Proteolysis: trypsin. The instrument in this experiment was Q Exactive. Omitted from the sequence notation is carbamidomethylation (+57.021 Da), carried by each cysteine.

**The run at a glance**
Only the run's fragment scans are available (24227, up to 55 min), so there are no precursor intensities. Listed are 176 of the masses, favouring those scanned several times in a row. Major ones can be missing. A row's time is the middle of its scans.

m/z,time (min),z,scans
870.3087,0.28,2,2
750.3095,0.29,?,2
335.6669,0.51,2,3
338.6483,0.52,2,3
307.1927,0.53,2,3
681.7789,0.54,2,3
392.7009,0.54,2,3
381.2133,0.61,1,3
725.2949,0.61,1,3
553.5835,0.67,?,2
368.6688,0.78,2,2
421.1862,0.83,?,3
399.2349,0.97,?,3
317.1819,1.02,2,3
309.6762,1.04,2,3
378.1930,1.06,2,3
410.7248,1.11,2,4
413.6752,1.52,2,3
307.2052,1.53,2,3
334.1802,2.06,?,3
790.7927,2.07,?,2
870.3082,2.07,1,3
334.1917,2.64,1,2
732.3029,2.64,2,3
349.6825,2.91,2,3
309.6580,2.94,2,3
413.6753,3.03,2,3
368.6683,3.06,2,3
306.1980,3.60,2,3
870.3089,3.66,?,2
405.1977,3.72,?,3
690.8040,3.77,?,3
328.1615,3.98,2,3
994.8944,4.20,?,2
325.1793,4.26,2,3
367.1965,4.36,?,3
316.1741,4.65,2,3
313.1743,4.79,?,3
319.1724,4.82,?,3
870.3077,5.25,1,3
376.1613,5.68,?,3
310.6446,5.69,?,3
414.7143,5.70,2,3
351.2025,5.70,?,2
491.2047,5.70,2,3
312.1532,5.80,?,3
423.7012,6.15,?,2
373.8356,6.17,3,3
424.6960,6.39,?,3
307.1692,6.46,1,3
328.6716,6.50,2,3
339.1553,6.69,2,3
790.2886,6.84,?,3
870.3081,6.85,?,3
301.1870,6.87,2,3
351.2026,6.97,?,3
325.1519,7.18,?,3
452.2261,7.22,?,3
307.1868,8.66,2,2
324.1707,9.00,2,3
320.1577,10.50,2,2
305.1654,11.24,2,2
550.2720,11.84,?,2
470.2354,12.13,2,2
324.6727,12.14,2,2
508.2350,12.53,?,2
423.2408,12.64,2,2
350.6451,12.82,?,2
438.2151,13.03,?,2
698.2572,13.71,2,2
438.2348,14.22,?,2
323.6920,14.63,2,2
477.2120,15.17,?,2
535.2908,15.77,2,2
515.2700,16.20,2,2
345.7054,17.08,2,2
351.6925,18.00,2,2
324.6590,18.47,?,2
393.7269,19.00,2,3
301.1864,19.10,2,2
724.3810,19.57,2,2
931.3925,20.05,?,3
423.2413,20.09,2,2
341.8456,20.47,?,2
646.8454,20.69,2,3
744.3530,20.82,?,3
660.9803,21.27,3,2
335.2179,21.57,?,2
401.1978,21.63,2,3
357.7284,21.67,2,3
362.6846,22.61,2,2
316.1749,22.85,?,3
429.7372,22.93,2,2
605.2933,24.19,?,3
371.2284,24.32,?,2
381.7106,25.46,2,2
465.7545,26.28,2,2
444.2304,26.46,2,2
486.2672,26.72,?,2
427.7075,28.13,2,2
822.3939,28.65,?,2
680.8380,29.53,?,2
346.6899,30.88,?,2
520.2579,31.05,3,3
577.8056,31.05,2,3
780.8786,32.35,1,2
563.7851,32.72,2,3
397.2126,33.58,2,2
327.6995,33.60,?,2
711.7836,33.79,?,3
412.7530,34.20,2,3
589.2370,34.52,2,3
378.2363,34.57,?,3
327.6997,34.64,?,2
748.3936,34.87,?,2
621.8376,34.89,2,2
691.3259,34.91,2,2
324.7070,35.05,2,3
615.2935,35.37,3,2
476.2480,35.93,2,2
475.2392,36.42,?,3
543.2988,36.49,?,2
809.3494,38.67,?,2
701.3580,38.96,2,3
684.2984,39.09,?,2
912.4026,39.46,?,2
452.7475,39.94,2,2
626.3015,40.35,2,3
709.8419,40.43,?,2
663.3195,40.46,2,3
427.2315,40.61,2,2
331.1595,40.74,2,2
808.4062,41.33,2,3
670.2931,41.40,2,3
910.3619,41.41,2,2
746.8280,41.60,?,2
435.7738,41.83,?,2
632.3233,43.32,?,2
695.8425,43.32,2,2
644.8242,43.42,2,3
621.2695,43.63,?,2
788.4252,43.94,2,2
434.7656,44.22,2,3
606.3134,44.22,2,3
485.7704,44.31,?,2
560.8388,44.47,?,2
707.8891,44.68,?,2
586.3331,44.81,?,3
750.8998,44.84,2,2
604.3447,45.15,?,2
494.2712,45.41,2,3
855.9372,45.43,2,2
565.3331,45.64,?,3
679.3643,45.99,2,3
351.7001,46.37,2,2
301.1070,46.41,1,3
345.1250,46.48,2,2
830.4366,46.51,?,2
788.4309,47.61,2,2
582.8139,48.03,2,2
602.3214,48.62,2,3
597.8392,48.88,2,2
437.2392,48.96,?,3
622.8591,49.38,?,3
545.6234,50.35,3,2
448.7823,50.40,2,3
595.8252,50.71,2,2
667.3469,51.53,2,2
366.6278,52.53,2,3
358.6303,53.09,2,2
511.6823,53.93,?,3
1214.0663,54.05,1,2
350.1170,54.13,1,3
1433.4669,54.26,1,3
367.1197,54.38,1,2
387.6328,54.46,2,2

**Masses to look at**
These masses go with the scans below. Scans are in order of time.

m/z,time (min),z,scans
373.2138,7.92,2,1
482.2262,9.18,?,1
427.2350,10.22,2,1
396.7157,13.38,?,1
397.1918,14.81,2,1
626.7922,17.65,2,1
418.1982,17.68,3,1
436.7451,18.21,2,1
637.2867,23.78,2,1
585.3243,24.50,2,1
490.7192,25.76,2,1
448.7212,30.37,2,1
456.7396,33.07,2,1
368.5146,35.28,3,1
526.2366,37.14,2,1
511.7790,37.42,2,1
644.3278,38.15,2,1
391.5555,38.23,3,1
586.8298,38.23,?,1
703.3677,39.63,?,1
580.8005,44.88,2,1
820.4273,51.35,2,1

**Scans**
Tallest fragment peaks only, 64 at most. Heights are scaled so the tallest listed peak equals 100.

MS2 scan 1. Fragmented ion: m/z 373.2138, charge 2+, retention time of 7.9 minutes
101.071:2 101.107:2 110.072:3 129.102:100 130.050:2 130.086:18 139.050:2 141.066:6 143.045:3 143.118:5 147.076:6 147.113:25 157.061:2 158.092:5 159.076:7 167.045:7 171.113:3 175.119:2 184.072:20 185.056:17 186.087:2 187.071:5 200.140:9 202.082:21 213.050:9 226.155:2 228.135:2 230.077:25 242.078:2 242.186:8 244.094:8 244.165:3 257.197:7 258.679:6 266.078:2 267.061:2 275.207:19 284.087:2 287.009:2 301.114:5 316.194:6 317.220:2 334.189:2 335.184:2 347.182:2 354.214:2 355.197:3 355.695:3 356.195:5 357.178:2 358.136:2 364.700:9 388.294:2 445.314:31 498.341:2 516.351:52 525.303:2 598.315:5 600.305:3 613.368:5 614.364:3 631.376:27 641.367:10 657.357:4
Suggested sequence: NDAGLKK - 99%
Labelled peaks:
129.102	y1-H2O
516.351	y5
445.314	y4
631.376	y6
230.077	b2
147.113	y1
202.082	a2
275.207	y2
130.086	y1-NH3
213.050	b2-NH3
364.700	p-NH3++
244.094	internal DAG
242.186	internal LK
159.076	internal DA-CO
257.197	y2-H2O
258.679	y5++
316.194	y6++
301.114	b3
187.071	internal DA
143.118	internal GL-CO
613.368	y6-H2O
171.113	internal GL
284.087	b3-NH3
358.136	b4
388.294	y3
101.107	imm(K)
357.178	internal DAGL

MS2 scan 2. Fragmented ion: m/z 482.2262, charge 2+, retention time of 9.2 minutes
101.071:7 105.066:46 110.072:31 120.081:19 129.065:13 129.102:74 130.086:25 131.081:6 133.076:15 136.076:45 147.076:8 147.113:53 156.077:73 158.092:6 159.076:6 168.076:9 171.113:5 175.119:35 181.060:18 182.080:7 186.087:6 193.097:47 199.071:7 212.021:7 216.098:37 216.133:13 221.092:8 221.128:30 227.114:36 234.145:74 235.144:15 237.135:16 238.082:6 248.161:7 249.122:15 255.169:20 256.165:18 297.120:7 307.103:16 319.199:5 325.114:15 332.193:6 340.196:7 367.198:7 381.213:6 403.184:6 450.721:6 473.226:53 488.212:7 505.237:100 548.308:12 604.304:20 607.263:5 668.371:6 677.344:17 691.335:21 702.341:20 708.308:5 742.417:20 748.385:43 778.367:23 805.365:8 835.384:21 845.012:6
Suggested sequence: QGSSVSQDR - 99%
Labelled peaks:
505.237	y4
473.226	p-H2O++
175.119	y1
778.367	y7
691.335	y6
835.384	y8
604.304	y5
168.076	b2-H2O
101.071	a1
488.212	y4-NH3
186.087	b2
158.092	a2

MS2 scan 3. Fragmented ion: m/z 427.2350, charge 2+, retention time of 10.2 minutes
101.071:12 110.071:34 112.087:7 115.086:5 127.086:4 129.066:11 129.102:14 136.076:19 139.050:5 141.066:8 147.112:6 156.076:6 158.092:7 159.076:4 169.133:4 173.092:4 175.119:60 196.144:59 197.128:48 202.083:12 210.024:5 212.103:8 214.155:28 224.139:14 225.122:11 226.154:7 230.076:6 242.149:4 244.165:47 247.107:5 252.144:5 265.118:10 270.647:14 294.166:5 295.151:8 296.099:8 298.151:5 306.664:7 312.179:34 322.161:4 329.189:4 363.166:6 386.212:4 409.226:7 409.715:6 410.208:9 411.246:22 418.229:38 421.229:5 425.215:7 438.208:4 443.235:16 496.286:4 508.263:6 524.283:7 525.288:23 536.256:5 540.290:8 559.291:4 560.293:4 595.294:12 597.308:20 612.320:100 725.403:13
Suggested sequence: QLSNVHR - 99%
Labelled peaks:
612.320	y5
175.119	y1
418.229	p-H2O++
312.179	y2
110.071	imm(H)
214.155	a2
525.288	y4
411.246	y3
224.139	b2-H2O
725.403	y6
202.083	internal SN
101.071	a1
595.294	y5-NH3
225.122	b2-NH3
295.151	y2-NH3
524.283	b5-H2O
425.215	b4-H2O
112.087	imm(R-NH3)
306.664	y5++
158.092	y1-NH3
508.263	y4-NH3
294.166	y2-H2O
298.151	y5-NH3++
438.208	internal SNVH
242.149	b2

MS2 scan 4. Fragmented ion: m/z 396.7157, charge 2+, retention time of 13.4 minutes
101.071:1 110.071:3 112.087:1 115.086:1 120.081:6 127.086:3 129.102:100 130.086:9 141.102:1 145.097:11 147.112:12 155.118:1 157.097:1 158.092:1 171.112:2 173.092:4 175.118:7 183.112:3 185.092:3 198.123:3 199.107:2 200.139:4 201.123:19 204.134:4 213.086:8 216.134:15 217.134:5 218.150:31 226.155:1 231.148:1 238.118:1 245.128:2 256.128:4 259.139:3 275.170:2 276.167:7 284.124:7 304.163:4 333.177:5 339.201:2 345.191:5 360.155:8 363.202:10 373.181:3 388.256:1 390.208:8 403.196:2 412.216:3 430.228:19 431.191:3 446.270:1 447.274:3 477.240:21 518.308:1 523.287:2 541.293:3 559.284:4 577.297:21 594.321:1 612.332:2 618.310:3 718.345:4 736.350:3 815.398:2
Suggested sequence: SKFPDAK - 98%
Labelled peaks:
129.102	y1-H2O
218.150	y2
577.297	y5
430.228	y4
201.123	y2-NH3
216.134	b2
147.112	y1
363.202	b3
130.086	y1-NH3
360.155	internal FPD
284.124	internal PDA
120.081	imm(F)
333.177	y3
345.191	b3-H2O
200.139	y2-H2O
559.284	y5-H2O
412.216	y4-H2O
431.191	internal FPDA
198.123	b2-H2O
199.107	b2-NH3

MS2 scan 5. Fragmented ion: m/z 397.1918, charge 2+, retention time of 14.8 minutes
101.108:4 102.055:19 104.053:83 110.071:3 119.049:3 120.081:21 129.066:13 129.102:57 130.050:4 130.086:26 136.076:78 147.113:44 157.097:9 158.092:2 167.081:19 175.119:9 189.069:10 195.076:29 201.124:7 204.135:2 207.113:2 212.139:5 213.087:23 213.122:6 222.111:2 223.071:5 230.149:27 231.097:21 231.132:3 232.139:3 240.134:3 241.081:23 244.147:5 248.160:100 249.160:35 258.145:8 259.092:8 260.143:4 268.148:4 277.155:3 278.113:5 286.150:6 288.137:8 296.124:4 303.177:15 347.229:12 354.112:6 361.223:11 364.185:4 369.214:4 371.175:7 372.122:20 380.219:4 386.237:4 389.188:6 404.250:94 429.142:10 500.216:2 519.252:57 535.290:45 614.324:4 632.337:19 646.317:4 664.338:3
Suggested sequence: EEMGVTK - 99%
Labelled peaks:
248.160	y2
404.250	y4
104.053	imm(M)
129.102	y1-H2O
535.290	y5
147.113	y1
230.149	y2-H2O
130.086	y1-NH3
241.081	b2-H2O
231.097	a2
372.122	b3-H2O
102.055	a1
347.229	y3
189.069	internal MG
429.142	b4-H2O
157.097	internal GV
288.137	internal MGV
259.092	b2
258.145	internal GVT
201.124	internal VT
389.188	internal MGVT
386.237	y4-H2O
101.108	imm(K)
268.148	y5++
646.317	y6-H2O
231.132	y2-NH3
664.338	y6
240.134	internal GVT-H2O

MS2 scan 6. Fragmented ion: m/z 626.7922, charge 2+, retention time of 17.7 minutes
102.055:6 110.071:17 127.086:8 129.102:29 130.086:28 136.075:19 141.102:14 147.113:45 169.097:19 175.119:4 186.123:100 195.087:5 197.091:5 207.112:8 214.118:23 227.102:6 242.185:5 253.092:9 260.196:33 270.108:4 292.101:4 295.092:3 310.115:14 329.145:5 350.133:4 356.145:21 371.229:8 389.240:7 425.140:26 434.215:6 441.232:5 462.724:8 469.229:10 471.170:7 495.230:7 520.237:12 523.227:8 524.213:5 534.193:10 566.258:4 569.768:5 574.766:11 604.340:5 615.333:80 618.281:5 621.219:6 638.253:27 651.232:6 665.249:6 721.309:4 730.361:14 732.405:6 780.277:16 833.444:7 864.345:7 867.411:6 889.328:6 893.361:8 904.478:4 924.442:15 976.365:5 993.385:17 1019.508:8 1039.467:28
Suggested sequence: NVDGHDPEEIK - 99%
Labelled peaks:
186.123	a2
615.333	y5
147.113	y1
260.196	y2
129.102	y1-H2O
1039.467	y9
130.086	y1-NH3
638.253	b6
425.140	internal DGHD
214.118	b2
356.145	internal PEE
993.385	b9
110.071	imm(H)
924.442	y8
730.361	y6
310.115	internal DGH
520.237	y9++
469.229	internal PEEI
253.092	internal HD
371.229	y3-H2O
523.227	b5
462.724	y8++
495.230	a5
471.170	internal DPEE
389.240	y3
864.345	b8
867.411	y7
434.215	y7++
227.102	internal PE
102.055	imm(E)
329.145	b3
618.281	p-NH3++
976.365	b9-NH3
569.768	y10++
197.091	b2-NH3
195.087	internal GH
242.185	y2-H2O

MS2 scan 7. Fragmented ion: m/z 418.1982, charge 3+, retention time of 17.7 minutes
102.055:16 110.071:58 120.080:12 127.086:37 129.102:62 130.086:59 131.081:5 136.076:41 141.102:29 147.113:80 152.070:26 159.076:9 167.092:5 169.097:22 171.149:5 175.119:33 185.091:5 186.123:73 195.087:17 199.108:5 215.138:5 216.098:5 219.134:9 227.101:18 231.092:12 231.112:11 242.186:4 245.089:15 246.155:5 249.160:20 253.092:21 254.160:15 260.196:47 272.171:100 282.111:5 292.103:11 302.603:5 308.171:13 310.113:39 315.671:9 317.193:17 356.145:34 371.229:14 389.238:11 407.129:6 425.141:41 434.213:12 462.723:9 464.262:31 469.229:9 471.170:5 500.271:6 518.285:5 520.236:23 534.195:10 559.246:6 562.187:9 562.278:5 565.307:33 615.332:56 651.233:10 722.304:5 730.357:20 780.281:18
The same neutral mass as scan 6, in a different charge state and at about the same time. Recurring here: scan 6's y1, y2, y3, y5, y6, y7++, y8++ and y9++.
Suggested sequence: NVDGHDPEEIK - 99%
Labelled peaks:
147.113	y1
186.123	a2
129.102	y1-H2O
130.086	y1-NH3
110.071	imm(H)
615.332	y5
260.196	y2
425.141	internal DGHD
310.113	internal DGH
356.145	internal PEE
520.236	y9++
730.357	y6
102.055	imm(E)
371.229	y3-H2O
308.171	y5++
434.213	y7++
389.238	y3
469.229	internal PEEI
462.723	y8++
500.271	y4-H2O
471.170	internal DPEE
518.285	y4
242.186	y2-H2O

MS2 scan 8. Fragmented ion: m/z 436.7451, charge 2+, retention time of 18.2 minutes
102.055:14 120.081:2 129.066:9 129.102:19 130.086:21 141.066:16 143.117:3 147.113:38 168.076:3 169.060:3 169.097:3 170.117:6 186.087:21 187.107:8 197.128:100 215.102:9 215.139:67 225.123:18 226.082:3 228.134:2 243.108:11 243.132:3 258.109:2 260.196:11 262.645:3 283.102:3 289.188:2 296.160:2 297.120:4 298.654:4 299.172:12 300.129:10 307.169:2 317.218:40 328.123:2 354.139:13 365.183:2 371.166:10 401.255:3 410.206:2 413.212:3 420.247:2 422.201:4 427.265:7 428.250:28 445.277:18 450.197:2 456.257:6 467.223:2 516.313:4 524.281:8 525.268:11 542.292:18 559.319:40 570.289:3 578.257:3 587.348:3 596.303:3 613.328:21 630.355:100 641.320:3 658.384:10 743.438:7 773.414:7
Suggested sequence: ELANQGLK - 99%
Labelled peaks:
630.355	y6
215.139	a2
559.319	y5
317.218	y3
147.113	y1
428.250	y4-NH3
186.087	internal AN
130.086	y1-NH3
613.328	y6-NH3
129.102	y1-H2O
225.123	b2-H2O
445.277	y4
542.292	y5-NH3
102.055	a1
299.172	internal LAN
243.108	internal NQ
260.196	y2
300.129	internal NQG
371.166	internal ANQG
427.265	y4-H2O
743.438	y7
243.132	b2
413.212	internal NQGL
307.169	y6-NH3++
296.160	b3-H2O
410.206	b4-H2O

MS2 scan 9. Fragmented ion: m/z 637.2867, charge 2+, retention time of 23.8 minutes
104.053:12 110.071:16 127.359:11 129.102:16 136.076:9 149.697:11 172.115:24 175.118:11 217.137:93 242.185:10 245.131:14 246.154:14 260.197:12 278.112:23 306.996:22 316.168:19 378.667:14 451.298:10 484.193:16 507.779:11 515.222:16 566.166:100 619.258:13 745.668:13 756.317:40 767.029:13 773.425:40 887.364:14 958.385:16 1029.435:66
Suggested sequence: MIAAMHEDEAR - 99%
Labelled peaks:
217.137	a2
1029.435	y9
756.317	y6
316.168	b3
515.222	y9++
958.385	y8
110.071	imm(H)
245.131	b2
887.364	y7
378.667	y6++
246.154	y2
619.258	y5
104.053	imm(M)
175.118	y1

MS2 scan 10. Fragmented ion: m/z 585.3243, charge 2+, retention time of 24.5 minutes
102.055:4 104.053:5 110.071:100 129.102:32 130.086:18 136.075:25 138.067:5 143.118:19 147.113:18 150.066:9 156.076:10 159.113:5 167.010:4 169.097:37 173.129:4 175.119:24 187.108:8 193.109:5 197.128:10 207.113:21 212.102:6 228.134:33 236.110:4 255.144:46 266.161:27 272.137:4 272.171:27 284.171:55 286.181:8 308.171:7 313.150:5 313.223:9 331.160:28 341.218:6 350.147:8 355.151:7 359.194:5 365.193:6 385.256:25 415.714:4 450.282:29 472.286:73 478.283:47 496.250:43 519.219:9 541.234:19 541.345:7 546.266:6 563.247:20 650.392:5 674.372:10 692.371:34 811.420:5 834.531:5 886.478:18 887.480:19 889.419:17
Suggested sequence: GLGLHPVPDHK - 90%
Labelled peaks:
110.071	imm(H)
284.171	y2
496.250	y4
692.371	y6
228.134	b3
129.102	y1-H2O
266.161	y2-H2O
887.480	b9 isotope
143.118	a2
147.113	y1
886.478	b9
130.086	y1-NH3
313.223	a4
350.147	internal PDH
308.171	internal GLH
341.218	b4
546.266	internal PVPDH
811.420	y7-H2O

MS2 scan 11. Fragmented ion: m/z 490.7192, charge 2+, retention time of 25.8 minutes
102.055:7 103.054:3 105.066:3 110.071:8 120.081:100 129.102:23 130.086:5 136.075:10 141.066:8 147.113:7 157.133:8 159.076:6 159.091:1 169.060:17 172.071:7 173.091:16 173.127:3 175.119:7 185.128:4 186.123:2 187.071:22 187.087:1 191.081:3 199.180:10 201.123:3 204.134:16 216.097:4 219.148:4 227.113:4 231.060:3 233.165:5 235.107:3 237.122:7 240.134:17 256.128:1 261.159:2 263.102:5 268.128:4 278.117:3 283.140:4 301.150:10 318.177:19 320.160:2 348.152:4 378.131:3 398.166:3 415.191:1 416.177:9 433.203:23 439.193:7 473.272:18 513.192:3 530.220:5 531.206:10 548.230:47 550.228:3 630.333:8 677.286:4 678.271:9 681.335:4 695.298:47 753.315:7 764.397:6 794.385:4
Suggested sequence: EGVFDDNGK - 99%
Labelled peaks:
120.081	imm(F)
548.230	b5
695.298	y6
433.203	b4
129.102	y1-H2O
187.071	b2
318.177	y3
169.060	b2-H2O
204.134	y2
301.150	y3-NH3
531.206	y5-NH3
416.177	y4-NH3
678.271	y6-NH3
147.113	y1
102.055	a1
172.071	internal NG
159.076	a2
263.102	internal FD
530.220	b5-H2O
130.086	y1-NH3
677.286	y6-H2O
348.152	y6++
268.128	b3-H2O
235.107	internal FD-CO
378.131	internal FDD
231.060	internal DD
186.123	y2-H2O
415.191	y4-H2O

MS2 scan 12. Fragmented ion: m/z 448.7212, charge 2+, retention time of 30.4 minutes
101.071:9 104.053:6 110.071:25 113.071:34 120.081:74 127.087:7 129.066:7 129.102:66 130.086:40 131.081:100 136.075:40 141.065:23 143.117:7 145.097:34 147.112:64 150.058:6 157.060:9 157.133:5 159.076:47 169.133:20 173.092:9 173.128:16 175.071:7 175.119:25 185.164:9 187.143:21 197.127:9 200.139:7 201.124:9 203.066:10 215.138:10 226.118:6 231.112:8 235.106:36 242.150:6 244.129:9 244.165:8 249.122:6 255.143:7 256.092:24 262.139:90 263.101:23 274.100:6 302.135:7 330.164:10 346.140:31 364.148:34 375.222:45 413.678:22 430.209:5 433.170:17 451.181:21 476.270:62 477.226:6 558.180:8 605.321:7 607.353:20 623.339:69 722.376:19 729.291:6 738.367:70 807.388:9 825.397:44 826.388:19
Suggested sequence: ASDFTIDK - 99%
Labelled peaks:
131.081	a2
262.139	y2
120.081	imm(F)
738.367	y6
623.339	y5
129.102	y1-H2O
147.112	y1
476.270	y4
159.076	b2
375.222	y3
825.397	y7
130.086	y1-NH3
235.106	internal DF-CO
364.148	internal DFT
346.140	internal DFT-H2O
256.092	b3-H2O
141.065	b2-H2O
263.101	internal DF
451.181	internal SDFT
187.143	internal TI-CO
215.138	internal TI
330.164	internal TID
203.066	internal SD
197.127	internal TI-H2O
244.129	y2-H2O
807.388	y7-H2O
231.112	internal FT-H2O
175.071	internal SD-CO
274.100	b3
249.122	internal FT

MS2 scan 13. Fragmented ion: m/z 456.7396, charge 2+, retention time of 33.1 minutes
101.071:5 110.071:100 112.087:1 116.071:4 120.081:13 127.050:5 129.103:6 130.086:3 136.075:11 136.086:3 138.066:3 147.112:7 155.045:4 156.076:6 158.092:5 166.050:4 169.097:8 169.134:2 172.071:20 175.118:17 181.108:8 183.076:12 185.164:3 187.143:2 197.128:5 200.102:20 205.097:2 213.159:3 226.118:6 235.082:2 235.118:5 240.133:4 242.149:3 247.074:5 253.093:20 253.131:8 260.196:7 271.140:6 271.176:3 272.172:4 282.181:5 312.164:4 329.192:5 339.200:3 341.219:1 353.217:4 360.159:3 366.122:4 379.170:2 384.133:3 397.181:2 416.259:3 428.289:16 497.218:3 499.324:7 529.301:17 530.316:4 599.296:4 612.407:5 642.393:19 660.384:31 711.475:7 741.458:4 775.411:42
Suggested sequence: HDMLQLR - 95%
Labelled peaks:
110.071	imm(H)
775.411	y6
660.384	y5
253.093	b2
175.118	y1
247.074	internal DM
158.092	y1-NH3
101.071	imm(Q)
366.122	b3-H2O
384.133	b3
497.218	b4
271.176	y2-NH3
242.149	internal LQ
360.159	internal DML
416.259	y3
235.082	b2-H2O
112.087	imm(R-NH3)

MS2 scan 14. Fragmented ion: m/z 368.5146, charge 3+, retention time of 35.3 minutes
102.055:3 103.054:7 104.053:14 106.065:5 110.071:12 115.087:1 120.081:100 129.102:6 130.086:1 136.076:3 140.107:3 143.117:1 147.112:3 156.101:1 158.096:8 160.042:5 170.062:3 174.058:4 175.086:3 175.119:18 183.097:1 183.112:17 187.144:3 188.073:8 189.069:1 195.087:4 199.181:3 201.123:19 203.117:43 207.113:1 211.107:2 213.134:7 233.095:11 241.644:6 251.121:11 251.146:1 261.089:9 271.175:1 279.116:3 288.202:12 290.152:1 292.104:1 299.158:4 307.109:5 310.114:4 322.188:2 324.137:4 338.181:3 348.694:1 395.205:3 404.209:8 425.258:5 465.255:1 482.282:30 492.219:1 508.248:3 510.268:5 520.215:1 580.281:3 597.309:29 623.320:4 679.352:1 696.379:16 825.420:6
Suggested sequence: FMEVDGHLR - 99%
Labelled peaks:
120.081	imm(F)
482.282	y4
597.309	y5
175.119	y1
696.379	y6
104.053	imm(M)
110.071	imm(H)
288.202	y2
251.121	a2
233.095	internal ME-CO
261.089	internal ME
404.209	y7-H2O++
213.134	y3++
241.644	y4++
825.420	y7
425.258	y3
310.114	internal DGH
299.158	y5++
195.087	internal GH
580.281	y5-NH3
102.055	imm(E)
279.116	b2
465.255	y4-NH3
679.352	y6-NH3
290.152	y5-H2O++
271.175	y2-NH3
348.694	y6++

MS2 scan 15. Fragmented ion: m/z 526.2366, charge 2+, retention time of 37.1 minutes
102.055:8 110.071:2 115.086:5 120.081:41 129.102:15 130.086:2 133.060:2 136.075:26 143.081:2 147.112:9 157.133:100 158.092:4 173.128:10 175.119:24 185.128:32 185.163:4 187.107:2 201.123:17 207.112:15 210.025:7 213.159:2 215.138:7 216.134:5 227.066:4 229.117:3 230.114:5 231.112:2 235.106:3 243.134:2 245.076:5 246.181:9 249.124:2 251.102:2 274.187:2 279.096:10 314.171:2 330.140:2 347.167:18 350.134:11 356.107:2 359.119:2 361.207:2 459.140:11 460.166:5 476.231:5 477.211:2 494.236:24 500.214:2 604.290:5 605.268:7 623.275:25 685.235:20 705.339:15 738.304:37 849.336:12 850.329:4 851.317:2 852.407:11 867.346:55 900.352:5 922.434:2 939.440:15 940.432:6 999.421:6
Suggested sequence: ALEDEFGDR - 99%
Labelled peaks:
157.133	a2
867.346	y7
120.081	imm(F)
738.304	y6
185.128	b2
623.275	y5
494.236	y4
175.119	y1
347.167	y3
849.336	y7-H2O
102.055	imm(E)
215.138	internal LE-CO
605.268	y5-H2O
245.076	internal ED
158.092	y1-NH3
227.066	internal ED-H2O
243.134	internal LE
330.140	y3-NH3
477.211	y4-NH3
314.171	b3

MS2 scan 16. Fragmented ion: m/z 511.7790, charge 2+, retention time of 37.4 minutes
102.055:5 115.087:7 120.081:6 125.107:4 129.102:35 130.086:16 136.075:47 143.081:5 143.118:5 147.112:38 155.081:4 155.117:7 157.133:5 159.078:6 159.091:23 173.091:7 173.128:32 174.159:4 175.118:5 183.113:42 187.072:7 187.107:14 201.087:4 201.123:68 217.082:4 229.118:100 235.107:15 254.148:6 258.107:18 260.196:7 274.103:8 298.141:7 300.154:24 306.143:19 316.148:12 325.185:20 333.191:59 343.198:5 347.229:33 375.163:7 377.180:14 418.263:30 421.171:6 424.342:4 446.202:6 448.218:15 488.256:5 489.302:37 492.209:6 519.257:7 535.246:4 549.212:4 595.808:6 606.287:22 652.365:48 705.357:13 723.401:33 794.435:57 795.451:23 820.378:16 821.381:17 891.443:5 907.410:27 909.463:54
Suggested sequence: IDAAYAASLK - 99%
Labelled peaks:
229.118	b2
201.123	a2
794.435	y8
909.463	y9
652.365	y6
136.075	imm(Y)
147.112	y1
489.302	y5
129.102	y1-H2O
723.401	y7
347.229	y3
418.263	y4
300.154	b3
306.143	internal AAY
258.107	internal DAA
130.086	y1-NH3
235.107	internal AY
377.180	internal AAYA
115.087	internal AA-CO
260.196	y2
187.072	internal DA
159.078	internal AS
421.171	internal DAAY
143.081	internal AA
343.198	internal AASL

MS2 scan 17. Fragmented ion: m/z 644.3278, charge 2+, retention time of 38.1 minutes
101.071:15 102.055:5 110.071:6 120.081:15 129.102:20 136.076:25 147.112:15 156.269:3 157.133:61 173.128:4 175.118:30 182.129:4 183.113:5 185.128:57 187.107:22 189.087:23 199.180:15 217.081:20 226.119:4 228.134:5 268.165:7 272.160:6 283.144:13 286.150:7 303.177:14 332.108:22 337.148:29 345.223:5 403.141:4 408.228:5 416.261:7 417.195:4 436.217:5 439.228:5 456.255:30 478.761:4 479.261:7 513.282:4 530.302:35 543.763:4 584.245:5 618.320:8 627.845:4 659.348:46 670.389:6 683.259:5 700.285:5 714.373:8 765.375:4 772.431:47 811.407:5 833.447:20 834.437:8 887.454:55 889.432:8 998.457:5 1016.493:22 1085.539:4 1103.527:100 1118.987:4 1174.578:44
Suggested sequence: IASEDLENLQR - 99%
Labelled peaks:
1103.527	y9
157.133	a2
185.128	b2
887.454	y7
772.431	y6
659.348	y5
1174.578	y10
530.302	y4
175.118	y1
189.087	internal SE-CO
1016.493	y8
332.108	internal SED
217.081	internal SE
101.071	imm(Q)
303.177	y2
286.150	y2-NH3
416.261	y3
272.160	b3
228.134	internal NL
102.055	imm(E)
513.282	y4-NH3
543.763	y9-NH3++

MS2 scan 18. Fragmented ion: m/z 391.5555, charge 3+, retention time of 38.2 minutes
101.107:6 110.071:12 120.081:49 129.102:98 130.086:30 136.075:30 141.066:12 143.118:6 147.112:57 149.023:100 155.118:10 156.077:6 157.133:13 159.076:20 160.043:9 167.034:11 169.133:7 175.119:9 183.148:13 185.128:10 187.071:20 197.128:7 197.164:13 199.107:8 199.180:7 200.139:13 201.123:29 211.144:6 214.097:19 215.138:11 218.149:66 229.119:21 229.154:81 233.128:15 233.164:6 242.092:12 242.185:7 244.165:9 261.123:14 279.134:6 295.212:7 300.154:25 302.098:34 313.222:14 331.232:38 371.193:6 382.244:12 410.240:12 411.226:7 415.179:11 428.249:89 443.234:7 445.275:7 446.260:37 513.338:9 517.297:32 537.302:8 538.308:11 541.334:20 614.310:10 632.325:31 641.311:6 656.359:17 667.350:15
Suggested sequence: KLADIDADLAK - 99%
Labelled peaks:
129.102	y1-H2O
428.249	b4
218.149	y2
147.112	y1
331.232	y3
446.260	y4
302.098	internal DAD
517.297	y5
632.325	y6
130.086	y1-NH3
201.123	y2-NH3
300.154	internal LAD
541.334	b5
656.359	b6
313.222	b3
200.139	y2-H2O
410.240	b4-H2O
415.179	internal ADID
614.310	y6-H2O
513.338	a5
295.212	b3-H2O
411.226	b4-NH3
242.185	b2
101.107	a1
371.193	internal ADLA

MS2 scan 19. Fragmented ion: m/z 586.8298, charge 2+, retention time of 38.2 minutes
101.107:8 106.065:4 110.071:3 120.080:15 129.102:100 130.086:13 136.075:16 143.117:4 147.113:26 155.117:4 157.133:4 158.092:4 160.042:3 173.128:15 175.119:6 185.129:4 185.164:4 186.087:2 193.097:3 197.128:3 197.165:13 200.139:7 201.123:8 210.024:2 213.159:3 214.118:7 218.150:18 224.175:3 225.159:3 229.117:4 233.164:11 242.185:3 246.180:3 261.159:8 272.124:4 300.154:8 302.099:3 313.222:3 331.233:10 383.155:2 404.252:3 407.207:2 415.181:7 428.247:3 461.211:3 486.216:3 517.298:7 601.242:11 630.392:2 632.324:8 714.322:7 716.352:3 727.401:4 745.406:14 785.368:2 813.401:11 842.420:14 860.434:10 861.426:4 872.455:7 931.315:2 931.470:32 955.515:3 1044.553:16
The same neutral mass as scan 18, at another charge and at about the same time. The peaks in common include that scan's b2, b3, b4, y1, y2, y3, y5 and y6.
Suggested sequence: KLADIDADLAK - 99%
Labelled peaks:
129.102	y1-H2O
931.470	y9
147.113	y1
218.150	y2
1044.553	y10
842.420	b8
745.406	y7
130.086	y1-NH3
860.434	y8
331.233	y3
201.123	y2-NH3
632.324	y6
300.154	internal LAD
101.107	a1
200.139	y2-H2O
415.181	internal ADID
517.298	y5
727.401	b7
242.185	b2
224.175	b2-H2O
302.099	internal DAD
225.159	b2-NH3
313.222	b3
955.515	b9
428.247	b4

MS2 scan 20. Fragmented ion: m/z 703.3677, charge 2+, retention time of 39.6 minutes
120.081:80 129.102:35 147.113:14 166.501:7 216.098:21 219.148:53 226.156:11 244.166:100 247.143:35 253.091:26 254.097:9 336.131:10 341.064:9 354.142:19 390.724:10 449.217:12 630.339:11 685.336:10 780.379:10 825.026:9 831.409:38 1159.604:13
Suggested sequence: VFTNINSATVDPK - 90%
Labelled peaks:
244.166	y2
120.081	imm(F)
219.148	a2
831.409	y8
247.143	b2
129.102	y1-H2O
216.098	internal TN
147.113	y1
1159.604	y11
630.339	y6
226.156	y2-H2O

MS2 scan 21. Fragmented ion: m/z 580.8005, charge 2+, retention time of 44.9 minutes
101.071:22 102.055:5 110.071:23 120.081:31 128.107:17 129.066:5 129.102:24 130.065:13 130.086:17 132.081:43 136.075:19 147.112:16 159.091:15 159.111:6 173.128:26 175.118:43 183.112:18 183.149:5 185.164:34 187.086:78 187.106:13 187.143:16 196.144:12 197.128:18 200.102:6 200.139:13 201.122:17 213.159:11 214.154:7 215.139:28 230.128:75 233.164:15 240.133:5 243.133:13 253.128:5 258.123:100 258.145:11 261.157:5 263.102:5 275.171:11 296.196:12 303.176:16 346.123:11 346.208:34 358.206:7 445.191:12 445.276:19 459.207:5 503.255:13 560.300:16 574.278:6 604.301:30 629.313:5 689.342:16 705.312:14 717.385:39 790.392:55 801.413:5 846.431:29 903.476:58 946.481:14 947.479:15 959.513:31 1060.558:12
Suggested sequence: AWLTEDVAQK - 99%
Labelled peaks:
258.123	b2
230.128	a2
903.476	y8
790.392	y7
346.208	y3
129.102	y1-H2O
101.071	imm(Q)
445.276	y4
130.086	y1-NH3
147.112	y1
560.300	y5
689.342	y6
159.091	imm(W)
445.191	internal TEDV
275.171	y2
346.123	internal TED
258.145	y2-NH3
102.055	imm(E)
459.207	internal LTED

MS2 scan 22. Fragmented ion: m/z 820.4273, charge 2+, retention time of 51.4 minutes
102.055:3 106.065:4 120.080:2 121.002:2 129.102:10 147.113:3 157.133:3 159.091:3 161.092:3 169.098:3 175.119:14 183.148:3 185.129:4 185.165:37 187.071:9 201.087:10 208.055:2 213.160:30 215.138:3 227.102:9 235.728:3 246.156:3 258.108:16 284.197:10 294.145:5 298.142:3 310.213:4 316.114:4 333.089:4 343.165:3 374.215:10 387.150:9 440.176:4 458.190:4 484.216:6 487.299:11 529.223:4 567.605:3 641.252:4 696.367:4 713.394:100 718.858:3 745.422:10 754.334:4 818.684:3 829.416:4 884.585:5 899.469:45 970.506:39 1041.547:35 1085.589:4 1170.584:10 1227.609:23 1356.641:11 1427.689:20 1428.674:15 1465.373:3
Suggested sequence: VIAEGEAAWPELQAR - 99%
Labelled peaks:
713.394	y6
899.469	y7
970.506	y8
185.165	a2
1041.547	y9
213.160	b2
1227.609	y11
1427.689	y13
258.108	internal AEG
175.119	y1
487.299	y4
201.087	internal AE
284.197	b3
1170.584	y10
374.215	y3
227.102	internal PE
387.150	internal AEGE
187.071	internal EG
484.216	internal AWPE
185.129	internal IA
316.114	internal EGE
696.367	y6-NH3
159.091	imm(W)
246.156	y2
102.055	imm(E)
157.133	internal IA-CO

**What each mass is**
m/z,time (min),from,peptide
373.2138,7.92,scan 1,NDAGLKK
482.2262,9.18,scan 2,QGSSVSQDR
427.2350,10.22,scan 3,QLSNVHR
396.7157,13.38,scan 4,SKFPDAK
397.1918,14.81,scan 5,EEMGVTK
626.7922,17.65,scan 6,NVDGHDPEEIK
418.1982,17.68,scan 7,NVDGHDPEEIK
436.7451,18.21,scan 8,ELANQGLK
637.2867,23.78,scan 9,MIAAMHEDEAR
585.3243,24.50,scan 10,GLGLHPVPDHK
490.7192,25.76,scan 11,EGVFDDNGK
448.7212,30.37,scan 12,ASDFTIDK
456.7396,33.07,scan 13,HDMLQLR
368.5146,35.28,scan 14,FMEVDGHLR
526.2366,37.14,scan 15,ALEDEFGDR
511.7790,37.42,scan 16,IDAAYAASLK
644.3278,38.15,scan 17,IASEDLENLQR
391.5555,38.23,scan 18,KLADIDADLAK
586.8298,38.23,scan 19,KLADIDADLAK
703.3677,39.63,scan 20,VFTNINSATVDPK
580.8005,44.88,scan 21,AWLTEDVAQK
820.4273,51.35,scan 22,VIAEGEAAWPELQAR